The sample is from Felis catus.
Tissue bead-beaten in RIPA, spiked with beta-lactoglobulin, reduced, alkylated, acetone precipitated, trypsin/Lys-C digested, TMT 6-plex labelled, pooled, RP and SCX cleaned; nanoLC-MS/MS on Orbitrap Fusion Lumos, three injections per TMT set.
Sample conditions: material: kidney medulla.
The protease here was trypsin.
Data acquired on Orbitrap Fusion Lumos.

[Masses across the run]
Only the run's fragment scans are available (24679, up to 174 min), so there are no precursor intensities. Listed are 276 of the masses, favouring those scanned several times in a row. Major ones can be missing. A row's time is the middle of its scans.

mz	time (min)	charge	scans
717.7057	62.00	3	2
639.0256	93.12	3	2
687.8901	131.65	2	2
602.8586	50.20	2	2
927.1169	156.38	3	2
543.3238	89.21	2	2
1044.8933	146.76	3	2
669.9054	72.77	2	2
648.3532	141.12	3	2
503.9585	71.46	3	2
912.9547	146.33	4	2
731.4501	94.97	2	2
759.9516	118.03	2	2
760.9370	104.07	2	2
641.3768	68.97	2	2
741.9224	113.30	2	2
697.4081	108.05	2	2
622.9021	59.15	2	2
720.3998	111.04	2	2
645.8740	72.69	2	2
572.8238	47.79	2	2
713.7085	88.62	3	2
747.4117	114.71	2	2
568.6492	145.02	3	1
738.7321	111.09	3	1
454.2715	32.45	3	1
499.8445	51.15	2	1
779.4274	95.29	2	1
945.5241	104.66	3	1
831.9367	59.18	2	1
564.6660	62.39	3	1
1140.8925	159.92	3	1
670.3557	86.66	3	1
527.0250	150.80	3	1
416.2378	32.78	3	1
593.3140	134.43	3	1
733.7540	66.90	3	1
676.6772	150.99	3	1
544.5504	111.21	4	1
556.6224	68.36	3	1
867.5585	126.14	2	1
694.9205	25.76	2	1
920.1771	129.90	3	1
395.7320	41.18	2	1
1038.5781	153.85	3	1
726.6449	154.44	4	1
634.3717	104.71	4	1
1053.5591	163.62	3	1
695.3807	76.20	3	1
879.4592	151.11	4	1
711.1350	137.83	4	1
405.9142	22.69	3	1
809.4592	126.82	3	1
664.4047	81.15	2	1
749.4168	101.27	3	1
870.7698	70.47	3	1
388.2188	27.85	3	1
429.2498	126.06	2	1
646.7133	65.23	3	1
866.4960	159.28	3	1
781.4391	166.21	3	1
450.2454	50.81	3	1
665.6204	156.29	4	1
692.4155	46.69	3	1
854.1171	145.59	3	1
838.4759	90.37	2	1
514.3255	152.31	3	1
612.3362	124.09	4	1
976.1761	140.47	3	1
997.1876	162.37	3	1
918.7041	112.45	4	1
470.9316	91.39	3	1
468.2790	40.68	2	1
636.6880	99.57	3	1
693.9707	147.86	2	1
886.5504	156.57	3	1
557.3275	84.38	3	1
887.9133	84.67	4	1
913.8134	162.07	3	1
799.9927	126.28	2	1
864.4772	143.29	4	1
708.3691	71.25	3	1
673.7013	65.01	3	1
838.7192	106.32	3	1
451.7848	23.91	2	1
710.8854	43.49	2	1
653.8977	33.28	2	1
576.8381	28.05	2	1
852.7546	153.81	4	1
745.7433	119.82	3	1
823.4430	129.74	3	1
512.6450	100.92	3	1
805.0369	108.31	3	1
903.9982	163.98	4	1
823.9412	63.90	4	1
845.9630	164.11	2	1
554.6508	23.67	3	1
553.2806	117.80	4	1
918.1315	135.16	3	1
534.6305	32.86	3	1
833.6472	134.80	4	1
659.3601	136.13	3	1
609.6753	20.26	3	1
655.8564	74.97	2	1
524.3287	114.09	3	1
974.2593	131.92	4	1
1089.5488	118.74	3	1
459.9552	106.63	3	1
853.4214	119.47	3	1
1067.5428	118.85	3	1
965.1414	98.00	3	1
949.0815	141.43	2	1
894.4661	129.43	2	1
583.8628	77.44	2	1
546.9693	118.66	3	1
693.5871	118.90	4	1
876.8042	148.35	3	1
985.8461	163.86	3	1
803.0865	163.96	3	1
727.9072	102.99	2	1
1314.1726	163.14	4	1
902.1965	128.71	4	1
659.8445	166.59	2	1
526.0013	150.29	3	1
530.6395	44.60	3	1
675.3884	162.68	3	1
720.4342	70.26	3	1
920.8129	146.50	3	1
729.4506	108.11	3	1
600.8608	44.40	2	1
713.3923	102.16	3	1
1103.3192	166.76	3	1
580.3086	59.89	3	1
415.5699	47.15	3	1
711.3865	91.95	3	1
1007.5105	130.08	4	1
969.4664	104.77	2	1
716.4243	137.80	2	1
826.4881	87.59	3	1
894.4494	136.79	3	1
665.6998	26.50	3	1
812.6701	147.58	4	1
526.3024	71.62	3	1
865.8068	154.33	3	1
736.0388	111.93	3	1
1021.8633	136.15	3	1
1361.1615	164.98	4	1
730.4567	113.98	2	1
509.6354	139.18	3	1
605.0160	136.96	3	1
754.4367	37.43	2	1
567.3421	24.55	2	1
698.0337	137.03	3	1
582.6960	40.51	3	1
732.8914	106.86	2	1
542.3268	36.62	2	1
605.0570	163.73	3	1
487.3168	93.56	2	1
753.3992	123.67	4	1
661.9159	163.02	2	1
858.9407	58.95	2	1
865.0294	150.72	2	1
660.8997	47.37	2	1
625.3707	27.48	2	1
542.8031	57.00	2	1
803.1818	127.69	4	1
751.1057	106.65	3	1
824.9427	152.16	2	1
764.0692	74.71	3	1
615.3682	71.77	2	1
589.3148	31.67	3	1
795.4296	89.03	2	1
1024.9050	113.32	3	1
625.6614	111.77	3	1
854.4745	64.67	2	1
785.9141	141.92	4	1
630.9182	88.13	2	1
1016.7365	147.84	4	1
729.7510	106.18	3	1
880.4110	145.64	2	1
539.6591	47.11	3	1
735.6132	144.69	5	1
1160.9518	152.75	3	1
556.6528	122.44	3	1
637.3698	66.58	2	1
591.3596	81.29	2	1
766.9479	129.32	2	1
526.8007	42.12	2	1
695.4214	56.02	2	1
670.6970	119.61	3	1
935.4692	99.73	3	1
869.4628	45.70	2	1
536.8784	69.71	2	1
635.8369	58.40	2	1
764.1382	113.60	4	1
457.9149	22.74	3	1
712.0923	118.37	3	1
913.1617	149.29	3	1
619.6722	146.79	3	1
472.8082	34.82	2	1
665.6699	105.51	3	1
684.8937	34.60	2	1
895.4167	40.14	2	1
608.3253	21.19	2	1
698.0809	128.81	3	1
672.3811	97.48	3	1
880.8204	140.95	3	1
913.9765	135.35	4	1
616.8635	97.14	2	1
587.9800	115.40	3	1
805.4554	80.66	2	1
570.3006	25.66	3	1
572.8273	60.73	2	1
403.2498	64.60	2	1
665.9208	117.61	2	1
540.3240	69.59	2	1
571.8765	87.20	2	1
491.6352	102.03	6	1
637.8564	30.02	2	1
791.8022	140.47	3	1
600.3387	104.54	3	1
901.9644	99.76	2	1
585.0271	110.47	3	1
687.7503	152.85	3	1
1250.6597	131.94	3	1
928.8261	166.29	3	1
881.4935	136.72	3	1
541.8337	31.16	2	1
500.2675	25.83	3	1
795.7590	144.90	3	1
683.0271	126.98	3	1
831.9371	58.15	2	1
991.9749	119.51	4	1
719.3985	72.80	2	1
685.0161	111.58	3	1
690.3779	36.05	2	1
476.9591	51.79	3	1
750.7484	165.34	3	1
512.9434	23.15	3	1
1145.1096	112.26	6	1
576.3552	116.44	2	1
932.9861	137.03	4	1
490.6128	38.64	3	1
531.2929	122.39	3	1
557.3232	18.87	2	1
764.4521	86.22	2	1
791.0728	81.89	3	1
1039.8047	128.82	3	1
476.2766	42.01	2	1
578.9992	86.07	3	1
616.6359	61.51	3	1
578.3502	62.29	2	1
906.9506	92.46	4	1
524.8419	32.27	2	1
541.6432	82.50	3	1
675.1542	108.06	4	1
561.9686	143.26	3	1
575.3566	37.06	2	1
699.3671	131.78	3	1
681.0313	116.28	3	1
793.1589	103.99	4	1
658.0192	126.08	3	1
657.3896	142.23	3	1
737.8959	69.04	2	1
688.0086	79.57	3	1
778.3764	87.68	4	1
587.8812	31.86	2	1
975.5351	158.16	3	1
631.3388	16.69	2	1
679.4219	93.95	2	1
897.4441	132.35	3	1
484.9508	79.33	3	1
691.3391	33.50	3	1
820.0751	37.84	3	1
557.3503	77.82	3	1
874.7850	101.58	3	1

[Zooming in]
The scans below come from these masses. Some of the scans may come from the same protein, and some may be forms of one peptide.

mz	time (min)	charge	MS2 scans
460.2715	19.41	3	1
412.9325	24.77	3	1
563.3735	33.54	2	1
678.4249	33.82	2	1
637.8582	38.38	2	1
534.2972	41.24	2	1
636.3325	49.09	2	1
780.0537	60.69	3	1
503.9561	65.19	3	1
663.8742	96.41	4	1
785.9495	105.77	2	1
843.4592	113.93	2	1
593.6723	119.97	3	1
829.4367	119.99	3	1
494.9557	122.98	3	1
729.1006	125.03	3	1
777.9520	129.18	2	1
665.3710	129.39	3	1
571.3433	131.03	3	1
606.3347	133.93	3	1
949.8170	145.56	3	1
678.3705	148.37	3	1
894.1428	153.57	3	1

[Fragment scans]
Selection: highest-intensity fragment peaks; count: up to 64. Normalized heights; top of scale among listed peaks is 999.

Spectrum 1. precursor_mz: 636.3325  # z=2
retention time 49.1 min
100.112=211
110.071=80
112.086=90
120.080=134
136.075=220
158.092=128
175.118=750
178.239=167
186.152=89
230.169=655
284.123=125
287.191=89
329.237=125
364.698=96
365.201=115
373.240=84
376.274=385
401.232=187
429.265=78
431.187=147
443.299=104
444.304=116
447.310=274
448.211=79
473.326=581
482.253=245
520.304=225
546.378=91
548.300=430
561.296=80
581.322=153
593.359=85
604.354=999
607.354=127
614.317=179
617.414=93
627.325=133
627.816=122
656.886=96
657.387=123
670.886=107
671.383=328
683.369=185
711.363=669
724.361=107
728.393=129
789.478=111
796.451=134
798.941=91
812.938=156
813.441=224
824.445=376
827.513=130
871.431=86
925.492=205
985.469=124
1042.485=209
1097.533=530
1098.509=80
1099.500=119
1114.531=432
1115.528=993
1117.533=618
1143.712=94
Assignment: [TMT6plex]-GNFYITGDR (high, 99%)
Assignments:
ion	m/z
imm. R-NH3	112.086
imm. F	120.080
imm. Y	136.075
y1-NH3+	158.092
y1+	175.118
cleaved tag	230.169
b1+	287.191
a2+	373.240
b2+	401.232
y4-NH3+	431.187
y4+	448.211
a3+	520.304
b3+	548.300
y5+	561.296
parent-H2O++	627.325
parent-NH3++	627.816
a4+	683.369
b4+	711.363
y6+	724.361
a5+	796.451
b5+	824.445
y7+	871.431
b6+	925.492
y8+	985.469
b8+	1097.533

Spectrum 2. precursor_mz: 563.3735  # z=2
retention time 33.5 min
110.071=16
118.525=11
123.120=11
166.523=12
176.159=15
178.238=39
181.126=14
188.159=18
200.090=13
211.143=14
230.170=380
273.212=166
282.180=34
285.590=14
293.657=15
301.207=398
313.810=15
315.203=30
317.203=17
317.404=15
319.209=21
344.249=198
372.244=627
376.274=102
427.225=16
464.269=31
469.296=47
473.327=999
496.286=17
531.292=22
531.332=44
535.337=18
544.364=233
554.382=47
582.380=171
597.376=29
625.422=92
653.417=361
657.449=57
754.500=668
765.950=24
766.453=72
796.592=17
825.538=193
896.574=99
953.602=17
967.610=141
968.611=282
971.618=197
Assignment: [TMT6plex]-AAPLAPK[TMT6plex] (high, 99%)
Assignments:
ion	m/z
int. PL	211.143
cleaved tag	230.170
a1+	273.212
int. APL	282.180
b1+	301.207
a2+	344.249
b2+	372.244
y1+	376.274
b3+	469.296
y2+	473.327
y3+	544.364
a4+	554.382
b4+	582.380
a5+	625.422
b5+	653.417
y4+	657.449
y5+	754.500
y6+	825.538

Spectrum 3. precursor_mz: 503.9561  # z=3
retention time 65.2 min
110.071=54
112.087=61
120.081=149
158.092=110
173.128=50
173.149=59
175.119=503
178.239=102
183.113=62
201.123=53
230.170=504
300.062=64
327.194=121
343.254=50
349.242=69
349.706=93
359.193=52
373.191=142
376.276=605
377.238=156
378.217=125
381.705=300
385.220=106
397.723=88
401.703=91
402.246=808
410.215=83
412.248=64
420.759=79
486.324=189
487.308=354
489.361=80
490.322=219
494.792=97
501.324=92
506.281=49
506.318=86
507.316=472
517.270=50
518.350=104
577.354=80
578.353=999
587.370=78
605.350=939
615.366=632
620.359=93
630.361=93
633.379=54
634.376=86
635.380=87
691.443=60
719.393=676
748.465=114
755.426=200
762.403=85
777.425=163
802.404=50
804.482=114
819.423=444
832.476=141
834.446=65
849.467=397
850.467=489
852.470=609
Assignment: [TMT6plex]-ITGNM[Oxidation]GLAMK[TMT6plex] (high, 99%)
Assignments:
ion	m/z
cleaved tag	230.170
b1+	343.254
int. GLAM	373.191
y1+	376.276
b3+	501.324
y2+	507.316
y3+	578.353
a4+	587.370
b4+	615.366
y4+	691.443
y5+	748.465
parent++	755.426
b5+	762.403
b6-NH3+	802.404
b6+	819.423

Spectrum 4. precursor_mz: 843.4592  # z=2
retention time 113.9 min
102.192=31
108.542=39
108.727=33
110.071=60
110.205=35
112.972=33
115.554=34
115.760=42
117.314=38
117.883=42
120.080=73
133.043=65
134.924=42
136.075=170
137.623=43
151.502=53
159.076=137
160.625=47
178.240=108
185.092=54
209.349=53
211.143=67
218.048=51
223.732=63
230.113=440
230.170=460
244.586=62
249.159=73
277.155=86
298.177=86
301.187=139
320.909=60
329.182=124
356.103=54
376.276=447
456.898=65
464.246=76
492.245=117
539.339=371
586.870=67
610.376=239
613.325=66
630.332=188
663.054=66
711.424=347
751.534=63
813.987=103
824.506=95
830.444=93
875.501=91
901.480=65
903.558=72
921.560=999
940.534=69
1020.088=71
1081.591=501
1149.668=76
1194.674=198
Assignment: TGAVYLC[Carbamidomethyl]PLTAYK[TMT6plex] (high, 99%)
Assignments:
ion	m/z
imm. C(cam)	133.043
imm. Y	136.075
b2+	159.076
int. PL	211.143
b3+	230.113
cleaved tag	230.170
int. YL-CO	249.159
int. YL	277.155
a4+	301.187
b4+	329.182
y1+	376.276
b5+	492.245
y2+	539.339
y3+	610.376
y4+	711.424
y5+	824.506
y6+	921.560
y7+	1081.591
y8+	1194.674

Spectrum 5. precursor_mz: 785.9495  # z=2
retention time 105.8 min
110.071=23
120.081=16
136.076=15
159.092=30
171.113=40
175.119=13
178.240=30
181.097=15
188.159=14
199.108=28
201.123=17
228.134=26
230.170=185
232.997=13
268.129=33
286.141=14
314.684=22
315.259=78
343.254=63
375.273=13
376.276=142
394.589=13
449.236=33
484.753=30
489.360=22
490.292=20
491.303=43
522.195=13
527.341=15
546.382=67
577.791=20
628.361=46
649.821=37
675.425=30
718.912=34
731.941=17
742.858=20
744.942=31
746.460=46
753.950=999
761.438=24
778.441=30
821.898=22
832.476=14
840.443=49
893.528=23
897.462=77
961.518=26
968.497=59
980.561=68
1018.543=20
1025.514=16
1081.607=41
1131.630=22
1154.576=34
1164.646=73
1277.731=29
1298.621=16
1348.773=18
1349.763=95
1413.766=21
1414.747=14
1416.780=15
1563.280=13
Assignment: [TMT6plex]-LM[Oxidation]TSFAEGLK[TMT6plex] (high, 99%)
Assignments:
ion	m/z
imm. F	120.081
cleaved tag	230.170
a1+	315.259
b1+	343.254
y1+	376.276
y2+	489.360
b2+	490.292
b3-CH4SO+	527.341
y3+	546.382
y4+	675.425
y5+	746.460
parent-CH4SO++	753.950
b5-CH4SO+	761.438
b6-CH4SO+	832.476
y6+	893.528
b7-CH4SO+	961.518
y7+	980.561
b8-CH4SO+	1018.543
b7+	1025.514
y8+	1081.607
b9-CH4SO+	1131.630
y9-CH4SO+	1164.646

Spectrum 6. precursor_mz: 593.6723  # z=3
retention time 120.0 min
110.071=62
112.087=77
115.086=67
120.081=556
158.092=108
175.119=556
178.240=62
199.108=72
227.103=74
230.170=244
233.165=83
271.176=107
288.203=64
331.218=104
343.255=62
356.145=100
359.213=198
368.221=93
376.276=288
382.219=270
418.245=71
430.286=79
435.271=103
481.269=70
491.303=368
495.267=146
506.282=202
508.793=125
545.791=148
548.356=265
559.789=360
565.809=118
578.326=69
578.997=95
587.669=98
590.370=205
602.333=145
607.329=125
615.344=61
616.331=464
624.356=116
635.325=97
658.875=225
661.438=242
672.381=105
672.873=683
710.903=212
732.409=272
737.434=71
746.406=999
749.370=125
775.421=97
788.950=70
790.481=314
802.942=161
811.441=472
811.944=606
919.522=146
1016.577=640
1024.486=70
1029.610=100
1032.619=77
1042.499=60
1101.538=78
Assignment: [TMT6plex]-EFTRPEEIIFLR (high, 99%)
Assignments:
ion	m/z
imm. R-NH3	112.087
imm. F	120.081
y1-NH3+	158.092
y1+	175.119
int. PE-CO	199.108
int. PE	227.103
cleaved tag	230.170
y2-NH3+	271.176
y2+	288.203
int. PEE	356.145
b1+	359.213
b4++	382.219
y3-NH3+	418.245
y3+	435.271
b6++	495.267
b2+	506.282
y8++	508.793
y4+	548.356
b7++	559.789
y9-NH3++	578.326
parent-H2O+++	587.669
b3+	607.329
b8++	616.331
y5+	661.438
b9++	672.873
y11++	710.903
b10++	746.406
y6+	790.481
b11++	802.942
y7+	919.522
y8+	1016.577
b7-NH3+	1101.538

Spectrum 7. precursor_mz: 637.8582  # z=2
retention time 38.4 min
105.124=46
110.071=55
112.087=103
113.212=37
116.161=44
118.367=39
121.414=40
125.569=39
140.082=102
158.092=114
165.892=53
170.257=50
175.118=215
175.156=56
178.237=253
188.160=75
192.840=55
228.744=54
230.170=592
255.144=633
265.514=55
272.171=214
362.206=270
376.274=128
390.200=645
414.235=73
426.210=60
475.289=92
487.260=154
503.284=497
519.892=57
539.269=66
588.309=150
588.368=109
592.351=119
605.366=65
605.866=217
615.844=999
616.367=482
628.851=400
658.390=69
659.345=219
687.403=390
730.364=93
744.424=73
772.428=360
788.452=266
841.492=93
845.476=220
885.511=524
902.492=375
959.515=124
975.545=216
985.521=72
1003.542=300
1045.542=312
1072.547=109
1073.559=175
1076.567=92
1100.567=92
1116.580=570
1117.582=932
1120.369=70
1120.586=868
Assignment: [TMT6plex]-C[Carbamidomethyl]LLATGGTPR (high, 99%)
Assignments:
ion	m/z
imm. R-NH3	112.087
y1-NH3+	158.092
y1+	175.118
cleaved tag	230.170
y2-NH3+	255.144
y2+	272.171
a1+	362.206
b1+	390.200
a2+	475.289
y5+	487.260
b2+	503.284
y6+	588.309
a3+	588.368
b3+	616.367
parent-H2O++	628.851
y7+	659.345
b4+	687.403
y8+	772.428
b5+	788.452
b6+	845.476
y9+	885.511
b7+	902.492
a8+	975.545
b8-H2O+	985.521
b8+	1003.542

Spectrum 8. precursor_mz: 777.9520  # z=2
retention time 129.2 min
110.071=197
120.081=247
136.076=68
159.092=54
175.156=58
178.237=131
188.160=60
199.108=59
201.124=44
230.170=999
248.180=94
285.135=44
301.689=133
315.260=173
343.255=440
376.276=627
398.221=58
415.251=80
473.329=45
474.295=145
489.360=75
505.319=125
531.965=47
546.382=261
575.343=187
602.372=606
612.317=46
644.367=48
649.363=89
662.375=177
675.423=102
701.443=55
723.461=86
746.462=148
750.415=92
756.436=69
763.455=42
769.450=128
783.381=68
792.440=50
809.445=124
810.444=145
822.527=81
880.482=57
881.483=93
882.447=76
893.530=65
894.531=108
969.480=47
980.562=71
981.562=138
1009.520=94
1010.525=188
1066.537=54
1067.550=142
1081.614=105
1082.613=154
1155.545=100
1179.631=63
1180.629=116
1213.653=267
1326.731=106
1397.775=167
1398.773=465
Compared with scan 5, this peptide measures about 15.99 Da lighter. Shared peaks include scan 5's y1+, y2+, y3+, y4+, y5+, y6+, y7+ and y8+. Moved by the same mass: scan 5's b2+ to 474.295, b7+ to 1009.520.
Assignment: [TMT6plex]-LMTSFAEGLK[TMT6plex] (high, 99%)
Assignments:
ion	m/z
imm. F	120.081
cleaved tag	230.170
a1+	315.260
b1+	343.255
y1+	376.276
b2+	474.295
y2+	489.360
y3+	546.382
b3+	575.343
b4-H2O+	644.367
b4+	662.375
y4+	675.423
y5+	746.462
b5+	809.445
b6+	880.482
y6+	893.530
y7+	980.562
b7+	1009.520
b8+	1066.537
y8+	1081.614
b9+	1179.631

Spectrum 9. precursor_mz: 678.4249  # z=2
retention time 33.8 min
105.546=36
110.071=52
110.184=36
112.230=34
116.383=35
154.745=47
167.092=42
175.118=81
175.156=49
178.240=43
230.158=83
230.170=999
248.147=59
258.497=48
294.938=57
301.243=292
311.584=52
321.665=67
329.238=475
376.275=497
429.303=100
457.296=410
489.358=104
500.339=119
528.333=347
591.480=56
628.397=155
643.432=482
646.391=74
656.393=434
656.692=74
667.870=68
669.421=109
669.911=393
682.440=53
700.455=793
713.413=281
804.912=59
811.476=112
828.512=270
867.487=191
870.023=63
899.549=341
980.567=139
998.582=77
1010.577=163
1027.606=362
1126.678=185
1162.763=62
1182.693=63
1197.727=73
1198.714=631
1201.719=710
Assignment: [TMT6plex]-VQAQGPGLK[TMT6plex] (high, 99%)
Assignments:
ion	m/z
cleaved tag	230.170
a1+	301.243
b1+	329.238
y1+	376.275
a2+	429.303
b2+	457.296
y2+	489.358
a3+	500.339
b3+	528.333
a4+	628.397
y4+	643.432
b4+	656.393
parent-H2O++	669.421
parent-NH3++	669.911
y5+	700.455
b5+	713.413
y6+	828.512
b7+	867.487
y7+	899.549
b8+	980.567
y8-NH3+	1010.577
y8+	1027.606

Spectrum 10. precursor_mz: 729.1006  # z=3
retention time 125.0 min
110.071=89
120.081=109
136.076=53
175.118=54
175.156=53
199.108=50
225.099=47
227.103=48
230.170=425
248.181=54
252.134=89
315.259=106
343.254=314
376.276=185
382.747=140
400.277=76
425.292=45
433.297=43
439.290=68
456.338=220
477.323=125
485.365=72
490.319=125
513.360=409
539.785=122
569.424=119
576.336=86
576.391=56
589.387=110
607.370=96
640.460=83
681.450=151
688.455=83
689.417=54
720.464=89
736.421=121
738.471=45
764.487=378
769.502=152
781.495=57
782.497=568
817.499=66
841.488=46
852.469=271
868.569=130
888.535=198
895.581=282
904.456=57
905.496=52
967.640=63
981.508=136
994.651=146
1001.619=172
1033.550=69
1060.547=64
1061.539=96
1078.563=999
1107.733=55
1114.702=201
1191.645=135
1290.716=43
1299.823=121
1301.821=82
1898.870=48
Assignment: [TMT6plex]-LGIPATIVLPEGTSPHVVR (high, 99%)
Assignments:
ion	m/z
imm. H	110.071
y1+	175.118
int. PE-CO	199.108
int. PE	227.103
cleaved tag	230.170
a1+	315.259
b1+	343.254
b2+	400.277
a3+	485.365
b3+	513.360
y10++	539.785
y5+	607.370
b5+	681.450
b6-H2O+	764.487
b6+	782.497
y8+	852.469
b7+	895.581
y9+	981.508
b8+	994.651
y10-H2O+	1060.547
y10-NH3+	1061.539
y10+	1078.563
b9+	1107.733
y11+	1191.645
y12+	1290.716

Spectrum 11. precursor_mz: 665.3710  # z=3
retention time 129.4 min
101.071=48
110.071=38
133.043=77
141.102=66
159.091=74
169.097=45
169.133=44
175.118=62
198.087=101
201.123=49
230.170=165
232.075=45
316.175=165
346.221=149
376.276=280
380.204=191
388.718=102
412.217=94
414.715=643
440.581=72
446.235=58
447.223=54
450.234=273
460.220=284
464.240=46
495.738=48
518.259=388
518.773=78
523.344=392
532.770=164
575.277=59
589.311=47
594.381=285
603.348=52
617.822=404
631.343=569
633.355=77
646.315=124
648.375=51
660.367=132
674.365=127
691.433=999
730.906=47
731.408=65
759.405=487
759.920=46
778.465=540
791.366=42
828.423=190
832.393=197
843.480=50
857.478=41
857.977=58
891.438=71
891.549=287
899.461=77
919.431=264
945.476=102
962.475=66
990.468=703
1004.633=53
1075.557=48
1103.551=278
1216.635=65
Assignment: [TMT6plex]-GC[Carbamidomethyl]ALQC[Carbamidomethyl]AILSPAFK[TMT6plex] (high, 99%)
Assignments:
ion	m/z
imm. Q	101.071
imm. C(cam)	133.043
int. PA-CO	141.102
int. PA	169.097
int. LS	201.123
cleaved tag	230.170
int. C[Carbamidomethyl]A	232.075
y4++	346.221
y1+	376.276
b2+	447.223
b3+	518.259
y2+	523.344
y3+	594.381
a4+	603.348
b4+	631.343
y4+	691.433
a5+	731.408
b5+	759.405
y5+	778.465
a6+	891.438
y6+	891.549
b6+	919.431
a7+	962.475
b7+	990.468
y7+	1004.633
a8+	1075.557
b8+	1103.551
b9+	1216.635

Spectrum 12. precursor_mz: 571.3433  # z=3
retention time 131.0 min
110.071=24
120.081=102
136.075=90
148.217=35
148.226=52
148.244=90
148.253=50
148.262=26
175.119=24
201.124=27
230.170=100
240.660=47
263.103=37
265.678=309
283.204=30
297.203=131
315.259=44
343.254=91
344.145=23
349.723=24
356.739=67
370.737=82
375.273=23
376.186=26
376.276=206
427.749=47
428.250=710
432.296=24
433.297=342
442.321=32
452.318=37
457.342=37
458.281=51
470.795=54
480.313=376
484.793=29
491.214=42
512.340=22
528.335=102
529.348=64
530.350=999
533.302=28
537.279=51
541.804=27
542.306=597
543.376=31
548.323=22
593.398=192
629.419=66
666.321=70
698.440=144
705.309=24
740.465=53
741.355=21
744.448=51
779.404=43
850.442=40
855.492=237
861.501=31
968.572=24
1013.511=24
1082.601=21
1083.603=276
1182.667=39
Assignment: [TMT6plex]-LHLFDIDVPGK[TMT6plex] (high, 99%)
Assignments:
ion	m/z
imm. H	110.071
imm. F	120.081
cleaved tag	230.170
b2++	240.660
int. FD	263.103
y3++	265.678
b3++	297.203
a1+	315.259
b1+	343.254
int. DID	344.145
b4++	370.737
int. LFD	376.186
y1+	376.276
b5++	428.250
y2+	433.297
a2+	452.318
b2+	480.313
b6++	484.793
int. FDID	491.214
y3-H2O+	512.340
y3+	530.350
b7-H2O++	533.302
b7++	542.306
b3+	593.398
y4+	629.419
b4+	740.465
y5+	744.448
b5+	855.492
b6+	968.572
b7+	1083.603
b8+	1182.667
Looks chimeric with: [TMT6plex]-ALNLGYALEYAQR (3+), giving y1+ 175.119, b3+ 528.335, y4+ 537.279, y5+ 666.321, b5+ 698.440, y6+ 779.404, y7+ 850.442, b6+ 861.501, y8+ 1013.511

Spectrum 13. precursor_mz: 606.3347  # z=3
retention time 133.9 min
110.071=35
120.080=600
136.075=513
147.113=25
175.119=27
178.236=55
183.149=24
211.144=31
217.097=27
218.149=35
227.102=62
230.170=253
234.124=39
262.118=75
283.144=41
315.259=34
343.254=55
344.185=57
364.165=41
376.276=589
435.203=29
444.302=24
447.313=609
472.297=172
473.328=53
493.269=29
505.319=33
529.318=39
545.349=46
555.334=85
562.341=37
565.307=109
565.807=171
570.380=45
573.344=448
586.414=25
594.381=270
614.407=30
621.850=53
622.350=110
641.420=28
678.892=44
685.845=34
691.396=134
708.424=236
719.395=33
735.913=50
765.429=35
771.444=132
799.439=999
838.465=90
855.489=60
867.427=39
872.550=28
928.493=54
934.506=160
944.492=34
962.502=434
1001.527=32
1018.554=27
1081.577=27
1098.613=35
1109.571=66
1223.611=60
Assignment: [TMT6plex]-LETPEYFNFAK[TMT6plex] (high, 99%)
Assignments:
ion	m/z
imm. F	120.080
imm. Y	136.075
int. PE	227.102
cleaved tag	230.170
int. FN-CO	234.124
int. FN	262.118
a1+	315.259
b1+	343.254
y1+	376.276
a2+	444.302
y2+	447.313
b2+	472.297
a3+	545.349
b3-H2O+	555.334
b3+	573.344
y3+	594.381
y4-NH3+	691.396
y4+	708.424
a5+	771.444
b5+	799.439
y5-NH3+	838.465
y5+	855.489
a6+	934.506
b6-H2O+	944.492
b6+	962.502
y6-NH3+	1001.527
y6+	1018.554
a7+	1081.577
b7+	1109.571
b8+	1223.611

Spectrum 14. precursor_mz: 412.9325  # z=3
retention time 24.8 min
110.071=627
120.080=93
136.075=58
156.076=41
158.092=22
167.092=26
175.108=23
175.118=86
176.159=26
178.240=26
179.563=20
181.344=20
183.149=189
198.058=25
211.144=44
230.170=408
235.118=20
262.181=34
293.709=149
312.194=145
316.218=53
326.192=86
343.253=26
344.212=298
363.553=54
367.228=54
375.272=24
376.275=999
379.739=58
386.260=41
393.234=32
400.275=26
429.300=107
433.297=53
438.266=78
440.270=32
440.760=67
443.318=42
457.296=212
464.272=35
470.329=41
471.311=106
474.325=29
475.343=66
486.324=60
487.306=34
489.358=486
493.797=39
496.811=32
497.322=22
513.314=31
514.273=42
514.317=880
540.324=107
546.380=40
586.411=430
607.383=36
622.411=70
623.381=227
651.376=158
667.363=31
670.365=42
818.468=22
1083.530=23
Assignment: [TMT6plex]-NLGHPIK[TMT6plex] (fairly high, 85%)
Assignments:
ion	m/z
imm. H	110.071
int. PI-CO	183.149
int. PI	211.144
cleaved tag	230.170
int. HP	235.118
y3++	293.709
a1+	316.218
b4++	326.192
b1+	344.212
y1+	376.275
a2+	429.300
b2-NH3+	440.270
b2+	457.296
a3+	486.324
y2+	489.358
b3+	514.317
y3+	586.411
a4+	623.381
b4+	651.376

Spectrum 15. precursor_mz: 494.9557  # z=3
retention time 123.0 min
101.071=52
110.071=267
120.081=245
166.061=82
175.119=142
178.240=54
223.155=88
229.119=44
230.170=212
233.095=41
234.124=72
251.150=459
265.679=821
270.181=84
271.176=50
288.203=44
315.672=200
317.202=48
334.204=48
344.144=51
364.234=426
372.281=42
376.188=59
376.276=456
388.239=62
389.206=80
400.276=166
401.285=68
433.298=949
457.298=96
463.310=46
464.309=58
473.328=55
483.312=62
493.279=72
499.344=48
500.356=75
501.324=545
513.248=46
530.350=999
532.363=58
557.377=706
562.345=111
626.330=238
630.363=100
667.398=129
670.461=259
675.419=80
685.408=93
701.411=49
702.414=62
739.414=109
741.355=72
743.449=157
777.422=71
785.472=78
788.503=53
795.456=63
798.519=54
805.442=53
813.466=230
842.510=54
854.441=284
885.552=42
Compared with scan 12, this peptide measures about 229.16 Da lighter. Shared peaks include scan 12's y1+, y2+, y3+ and y3++. Shifted by that mass: scan 12's b2+ to 251.150, b3+ to 364.234, b5+ to 626.330, b6+ to 739.414, b7+ to 854.441.
Assignment: LHLFDIDVPGK[TMT6plex] (high, 99%)
Assignments:
ion	m/z
imm. H	110.071
imm. F	120.081
a2+	223.155
int. DI	229.119
cleaved tag	230.170
b2+	251.150
y3++	265.679
int. DID	344.144
b3+	364.234
int. LFD	376.188
y1+	376.276
y2+	433.298
int. HLFD	513.248
y3+	530.350
b5+	626.330
b6+	739.414
b7+	854.441

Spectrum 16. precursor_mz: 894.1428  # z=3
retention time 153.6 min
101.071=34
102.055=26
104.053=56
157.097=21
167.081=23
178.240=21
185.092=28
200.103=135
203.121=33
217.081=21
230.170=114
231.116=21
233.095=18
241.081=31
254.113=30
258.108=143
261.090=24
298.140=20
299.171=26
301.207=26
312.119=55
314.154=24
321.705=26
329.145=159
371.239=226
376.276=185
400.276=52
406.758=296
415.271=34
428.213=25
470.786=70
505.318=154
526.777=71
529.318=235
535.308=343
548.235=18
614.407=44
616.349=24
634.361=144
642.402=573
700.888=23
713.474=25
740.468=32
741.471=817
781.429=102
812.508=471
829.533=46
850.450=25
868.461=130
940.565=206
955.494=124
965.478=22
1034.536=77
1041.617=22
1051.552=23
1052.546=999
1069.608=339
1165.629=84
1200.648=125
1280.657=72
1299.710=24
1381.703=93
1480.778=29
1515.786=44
Assignment: [TMT6plex]-AVEIVAQEMVTDLPSSFEEK[TMT6plex] (high, 99%)
Assignments:
ion	m/z
imm. Q	101.071
imm. E	102.055
imm. M	104.053
int. PS-CO	157.097
int. PS-H2O	167.081
int. PS	185.092
int. AQ	200.103
int. MV-CO	203.121
int. TD	217.081
cleaved tag	230.170
int. MV	231.116
int. EM-CO	233.095
int. QE	258.108
int. EM	261.090
int. VAQ	299.171
b1+	301.207
int. AQE	329.145
y1+	376.276
b2+	400.276
int. VAQE	428.213
y2+	505.318
y7++	526.777
b3+	529.318
int. PSSFE	548.235
a4+	614.407
y3-H2O+	616.349
y3+	634.361
b4+	642.402
a5+	713.474
b5+	741.471
y4+	781.429
b6+	812.508
y5-H2O+	850.450
y5+	868.461
b7+	940.565
y6+	955.494
y7-H2O+	1034.536
a8+	1041.617
y7+	1052.546
b8+	1069.608
y8+	1165.629
b9+	1200.648
y9+	1280.657
b10+	1299.710
y10+	1381.703
y11+	1480.778
b12+	1515.786

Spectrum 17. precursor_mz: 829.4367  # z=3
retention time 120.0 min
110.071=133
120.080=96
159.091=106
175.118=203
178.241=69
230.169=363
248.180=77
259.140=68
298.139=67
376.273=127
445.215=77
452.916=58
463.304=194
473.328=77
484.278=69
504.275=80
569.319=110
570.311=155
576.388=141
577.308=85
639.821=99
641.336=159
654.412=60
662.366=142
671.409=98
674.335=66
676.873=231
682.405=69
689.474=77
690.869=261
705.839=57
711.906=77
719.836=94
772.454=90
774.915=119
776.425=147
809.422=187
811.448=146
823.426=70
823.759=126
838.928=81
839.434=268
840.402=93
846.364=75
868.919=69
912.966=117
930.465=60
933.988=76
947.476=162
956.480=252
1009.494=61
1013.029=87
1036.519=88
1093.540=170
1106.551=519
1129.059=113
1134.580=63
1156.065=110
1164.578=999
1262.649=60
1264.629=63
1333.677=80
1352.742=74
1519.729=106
Assignment: [TMT6plex]-AGGPGLERGEAGVPAEFSIWTR (high, 99%)
Assignments:
ion	m/z
imm. F	120.080
imm. W	159.091
y1+	175.118
cleaved tag	230.169
y2-NH3+	259.140
int. PAE	298.139
y3-NH3+	445.215
b8++	484.278
b9-NH3++	504.275
b5+	569.319
b10++	577.308
b12++	641.336
a6+	654.412
y5+	662.366
b6+	682.405
b13++	690.869
b15++	774.915
y6+	809.422
b7+	811.448
parent-H2O+++	823.426
parent-NH3+++	823.759
b16++	839.434
b17++	912.966
b18-H2O++	947.476
b18++	956.480
y8+	1009.494
b19++	1013.029
y19++	1036.519
y21++	1093.540
y9+	1106.551
y11+	1262.649
b12-NH3+	1264.629
y12+	1333.677
y14+	1519.729

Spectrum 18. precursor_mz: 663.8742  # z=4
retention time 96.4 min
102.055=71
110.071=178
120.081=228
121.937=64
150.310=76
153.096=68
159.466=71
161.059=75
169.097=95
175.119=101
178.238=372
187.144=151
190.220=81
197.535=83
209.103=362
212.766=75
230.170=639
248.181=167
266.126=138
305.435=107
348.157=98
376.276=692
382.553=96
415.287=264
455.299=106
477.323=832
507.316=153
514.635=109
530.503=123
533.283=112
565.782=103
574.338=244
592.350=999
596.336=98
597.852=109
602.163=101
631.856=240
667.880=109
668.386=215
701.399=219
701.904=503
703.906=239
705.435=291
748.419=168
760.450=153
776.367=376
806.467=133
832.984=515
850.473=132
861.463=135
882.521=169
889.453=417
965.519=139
Assignment: AHGPGLEGGLVGK[TMT6plex]PAEFTIDTK[TMT6plex] (high, 99%)
Assignments:
ion	m/z
imm. E	102.055
imm. H	110.071
imm. F	120.081
int. PA	169.097
b2+	209.103
cleaved tag	230.170
b3+	266.126
int. AEF	348.157
y1+	376.276
int. GK[TMT6plex]	415.287
y2+	477.323
b6+	533.283
y3-H2O+	574.338
y3+	592.350
b13++	701.904
y4+	705.435
b9+	776.367
y11++	832.984
b16++	850.473
a10+	861.463
y12++	882.521
b10+	889.453
b18-H2O++	965.519

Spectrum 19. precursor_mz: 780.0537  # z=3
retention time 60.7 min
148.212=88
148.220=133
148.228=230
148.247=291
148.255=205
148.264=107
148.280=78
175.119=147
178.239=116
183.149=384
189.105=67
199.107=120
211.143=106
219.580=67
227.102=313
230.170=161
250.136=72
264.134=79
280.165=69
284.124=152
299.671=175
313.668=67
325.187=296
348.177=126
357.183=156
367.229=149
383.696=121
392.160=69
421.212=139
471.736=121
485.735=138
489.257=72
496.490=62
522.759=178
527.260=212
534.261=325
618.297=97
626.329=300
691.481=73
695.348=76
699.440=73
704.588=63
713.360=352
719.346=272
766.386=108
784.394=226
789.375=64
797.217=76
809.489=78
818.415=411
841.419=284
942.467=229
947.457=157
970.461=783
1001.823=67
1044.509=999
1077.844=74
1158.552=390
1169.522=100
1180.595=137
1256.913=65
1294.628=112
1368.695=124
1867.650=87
Assignment: [TMT6plex]-HC[Carbamidomethyl]VSAGEPINPEVTEQWR (high, 99%)
Assignments:
ion	m/z
y1+	175.119
int. PI-CO	183.149
int. EP-CO	199.107
int. PI	211.143
int. EP	227.102
cleaved tag	230.170
b2++	264.134
int. GEP	284.124
b3++	313.668
int. PIN	325.187
b4-H2O++	348.177
b4++	357.183
b1+	367.229
b5-H2O++	383.696
b6++	421.212
b7++	485.735
y3+	489.257
y8++	522.759
b2+	527.260
b8++	534.261
y4+	618.297
b3+	626.329
b4-H2O+	695.348
b4+	713.360
y5+	719.346
b5-H2O+	766.386
b5+	784.394
y6+	818.415
b6+	841.419
a7+	942.467
y7+	947.457
b7+	970.461
y8+	1044.509
y9+	1158.552
b9+	1180.595
y11+	1368.695

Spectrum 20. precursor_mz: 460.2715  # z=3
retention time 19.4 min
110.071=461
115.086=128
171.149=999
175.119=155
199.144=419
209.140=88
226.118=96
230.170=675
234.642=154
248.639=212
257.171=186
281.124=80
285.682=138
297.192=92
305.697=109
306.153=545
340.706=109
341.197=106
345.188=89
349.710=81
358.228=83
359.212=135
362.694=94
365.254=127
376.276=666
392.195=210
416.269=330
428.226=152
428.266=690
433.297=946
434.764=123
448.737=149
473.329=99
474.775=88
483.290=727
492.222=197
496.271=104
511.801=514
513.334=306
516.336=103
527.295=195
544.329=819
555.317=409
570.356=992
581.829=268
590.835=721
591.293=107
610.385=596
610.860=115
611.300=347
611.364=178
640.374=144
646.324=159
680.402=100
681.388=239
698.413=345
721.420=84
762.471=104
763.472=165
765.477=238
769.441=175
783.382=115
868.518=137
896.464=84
Assignment: VVASGPGLQHGK[TMT6plex] (high, 99%)
Assignments:
ion	m/z
imm. H	110.071
a2+	171.149
b2+	199.144
cleaved tag	230.170
y3++	285.682
y4-NH3++	341.197
y4++	349.710
y1+	376.276
y2-NH3+	416.269
y2+	433.297
y6++	434.764
y7-NH3++	474.775
y7++	483.290
y8++	511.801
y9++	555.317
y3+	570.356
y10-H2O++	581.829
y10++	590.835
y11++	640.374
y4-H2O+	680.402
b8+	681.388
y4+	698.413
y6+	868.518

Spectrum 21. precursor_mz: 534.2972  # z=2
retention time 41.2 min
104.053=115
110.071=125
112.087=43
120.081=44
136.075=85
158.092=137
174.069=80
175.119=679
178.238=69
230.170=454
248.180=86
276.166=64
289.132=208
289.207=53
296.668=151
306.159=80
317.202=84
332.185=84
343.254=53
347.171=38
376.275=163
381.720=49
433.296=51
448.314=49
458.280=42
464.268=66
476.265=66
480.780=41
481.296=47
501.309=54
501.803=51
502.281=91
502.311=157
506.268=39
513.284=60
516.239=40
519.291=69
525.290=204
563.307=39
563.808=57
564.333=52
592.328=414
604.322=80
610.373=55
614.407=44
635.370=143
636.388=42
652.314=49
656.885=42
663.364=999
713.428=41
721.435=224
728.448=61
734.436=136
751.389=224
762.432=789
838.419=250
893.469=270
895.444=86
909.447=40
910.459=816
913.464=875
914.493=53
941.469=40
Assignment: [TMT6plex]-SFQAVMR (high, 99%)
Assignments:
ion	m/z
imm. M	104.053
imm. R-NH3	112.087
imm. F	120.081
y1-NH3+	158.092
y1+	175.119
cleaved tag	230.170
y2-NH3+	289.132
a1+	289.207
y2+	306.159
b1+	317.202
int. FQA	347.171
b2+	464.268
y4+	476.265
parent-H2O++	525.290
a3+	564.333
b3+	592.328
y5+	604.322
a4+	635.370
b4+	663.364
a5+	734.436
y6+	751.389
b5+	762.432
b6+	893.469

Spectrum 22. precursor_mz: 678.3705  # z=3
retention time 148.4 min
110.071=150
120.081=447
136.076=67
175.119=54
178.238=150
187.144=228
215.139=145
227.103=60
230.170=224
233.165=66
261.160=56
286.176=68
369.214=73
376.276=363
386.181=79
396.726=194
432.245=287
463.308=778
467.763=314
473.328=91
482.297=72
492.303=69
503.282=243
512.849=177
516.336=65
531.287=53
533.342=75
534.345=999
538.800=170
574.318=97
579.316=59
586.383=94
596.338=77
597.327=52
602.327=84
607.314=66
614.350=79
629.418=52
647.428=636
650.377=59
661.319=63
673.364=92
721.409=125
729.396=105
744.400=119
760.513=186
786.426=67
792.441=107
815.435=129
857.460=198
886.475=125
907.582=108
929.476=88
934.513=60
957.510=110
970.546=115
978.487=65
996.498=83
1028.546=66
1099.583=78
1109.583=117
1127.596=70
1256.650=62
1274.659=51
Assignment: [TMT6plex]-YGLSAAAAAAAAAAAAVEQR (high, 99%)
Assignments:
ion	m/z
imm. Y	136.076
y1+	175.119
cleaved tag	230.170
b2-H2O+	432.245
y4+	531.287
y5+	602.327
b4+	650.377
y6+	673.364
b5+	721.409
y7+	744.400
b6+	792.441
y8+	815.435
y9+	886.475
b8+	934.513
y10+	957.510
y11+	1028.546
y12+	1099.583

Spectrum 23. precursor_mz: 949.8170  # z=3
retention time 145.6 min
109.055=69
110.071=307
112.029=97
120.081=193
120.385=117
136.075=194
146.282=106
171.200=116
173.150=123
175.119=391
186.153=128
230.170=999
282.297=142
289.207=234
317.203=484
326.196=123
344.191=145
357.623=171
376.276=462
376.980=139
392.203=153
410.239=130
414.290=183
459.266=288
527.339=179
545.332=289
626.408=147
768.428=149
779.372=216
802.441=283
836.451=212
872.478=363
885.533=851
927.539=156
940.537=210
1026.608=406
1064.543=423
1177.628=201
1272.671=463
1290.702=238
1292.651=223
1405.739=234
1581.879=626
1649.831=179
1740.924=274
Assignment: [TMT6plex]-AIMPM[Oxidation]YPANHADIIFDITEGNLR (fairly high, 90%)
Assignments:
ion	m/z
imm. H	110.071
imm. F	120.081
imm. Y	136.075
y1+	175.119
cleaved tag	230.170
b2+	414.290
y4+	459.266
b3+	545.332
b12++	779.372
y7+	802.441
y9+	1064.543
y10+	1177.628
y11+	1290.702
y12+	1405.739

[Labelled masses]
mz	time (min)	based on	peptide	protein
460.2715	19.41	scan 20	VVASGPGLQHGK[TMT6plex]	FLNB
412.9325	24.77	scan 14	[TMT6plex]-NLGHPIK[TMT6plex]	HSPA4
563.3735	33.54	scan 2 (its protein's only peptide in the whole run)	[TMT6plex]-AAPLAPK[TMT6plex]	MTCL3 (rests on one peptide)
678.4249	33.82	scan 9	[TMT6plex]-VQAQGPGLK[TMT6plex]	FLNB
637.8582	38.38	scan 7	[TMT6plex]-C[Carbamidomethyl]LLATGGTPR	AIFM1
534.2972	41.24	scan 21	[TMT6plex]-SFQAVMR	ACO1
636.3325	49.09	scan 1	[TMT6plex]-GNFYITGDR	ACSM3
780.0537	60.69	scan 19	[TMT6plex]-HC[Carbamidomethyl]VSAGEPINPEVTEQWR	ACSM3
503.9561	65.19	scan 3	[TMT6plex]-ITGNM[Oxidation]GLAMK[TMT6plex]	SCP2
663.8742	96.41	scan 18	AHGPGLEGGLVGK[TMT6plex]PAEFTIDTK[TMT6plex]	FLNB
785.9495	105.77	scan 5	[TMT6plex]-LM[Oxidation]TSFAEGLK[TMT6plex]	APOC1
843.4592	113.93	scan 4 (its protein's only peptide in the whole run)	TGAVYLC[Carbamidomethyl]PLTAYK[TMT6plex]	ITGA3 (rests on one peptide)
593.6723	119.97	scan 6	[TMT6plex]-EFTRPEEIIFLR	FBLN1
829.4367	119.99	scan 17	[TMT6plex]-AGGPGLERGEAGVPAEFSIWTR	FLNB
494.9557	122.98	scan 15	LHLFDIDVPGK[TMT6plex]	NIT2
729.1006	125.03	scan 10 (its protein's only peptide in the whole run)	[TMT6plex]-LGIPATIVLPEGTSPHVVR	SDSL (rests on one peptide)
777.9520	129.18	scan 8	[TMT6plex]-LMTSFAEGLK[TMT6plex]	APOC1
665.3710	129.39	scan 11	[TMT6plex]-GC[Carbamidomethyl]ALQC[Carbamidomethyl]AILSPAFK[TMT6plex]	HSPA4
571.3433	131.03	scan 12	[TMT6plex]-LHLFDIDVPGK[TMT6plex]	NIT2
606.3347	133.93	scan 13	[TMT6plex]-LETPEYFNFAK[TMT6plex]	ACSM3
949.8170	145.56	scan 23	[TMT6plex]-AIMPM[Oxidation]YPANHADIIFDITEGNLR	FBLN1
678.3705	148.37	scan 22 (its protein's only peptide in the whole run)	[TMT6plex]-YGLSAAAAAAAAAAAAVEQR	IRF2BPL (rests on one peptide)
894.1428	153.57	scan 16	[TMT6plex]-AVEIVAQEMVTDLPSSFEEK[TMT6plex]	SCP2

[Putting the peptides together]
- Scans 1, 13 and 19: 3 peptides of medium-chain acyl-CoA ligase (ACSM3, A0ABI7Z0V5). These scans cover residues 52-62, 348-365 and 454-462 of its 586 residues.
- Scans 3 and 16: 2 peptides of Sterol carrier protein 2 (SCP2, A0ABI7ZBT2). These scans cover residues 269-288 and 540-549 of its 562 residues.
- Scans 6 and 23: 2 peptides of Fibulin-1 (FBLN1, A0ABI7Y0U6). These scans cover residues 610-644 of its 705 residues.
- Scans 9, 17, 18 and 20: 4 peptides of Calponin-homology (CH) domain-containing protein (FLNB, A0ABI7YC43). These scans cover residues 1045-1066, 1136-1147, 1331-1339 and 2229-2250 of its 2633 residues.
- Scans 11 and 14: 2 peptides of Heat shock 70 kDa protein 4 (HSPA4, A0ABI7ZTF3). These scans cover residues 393-406 and 698-704 of its 858 residues.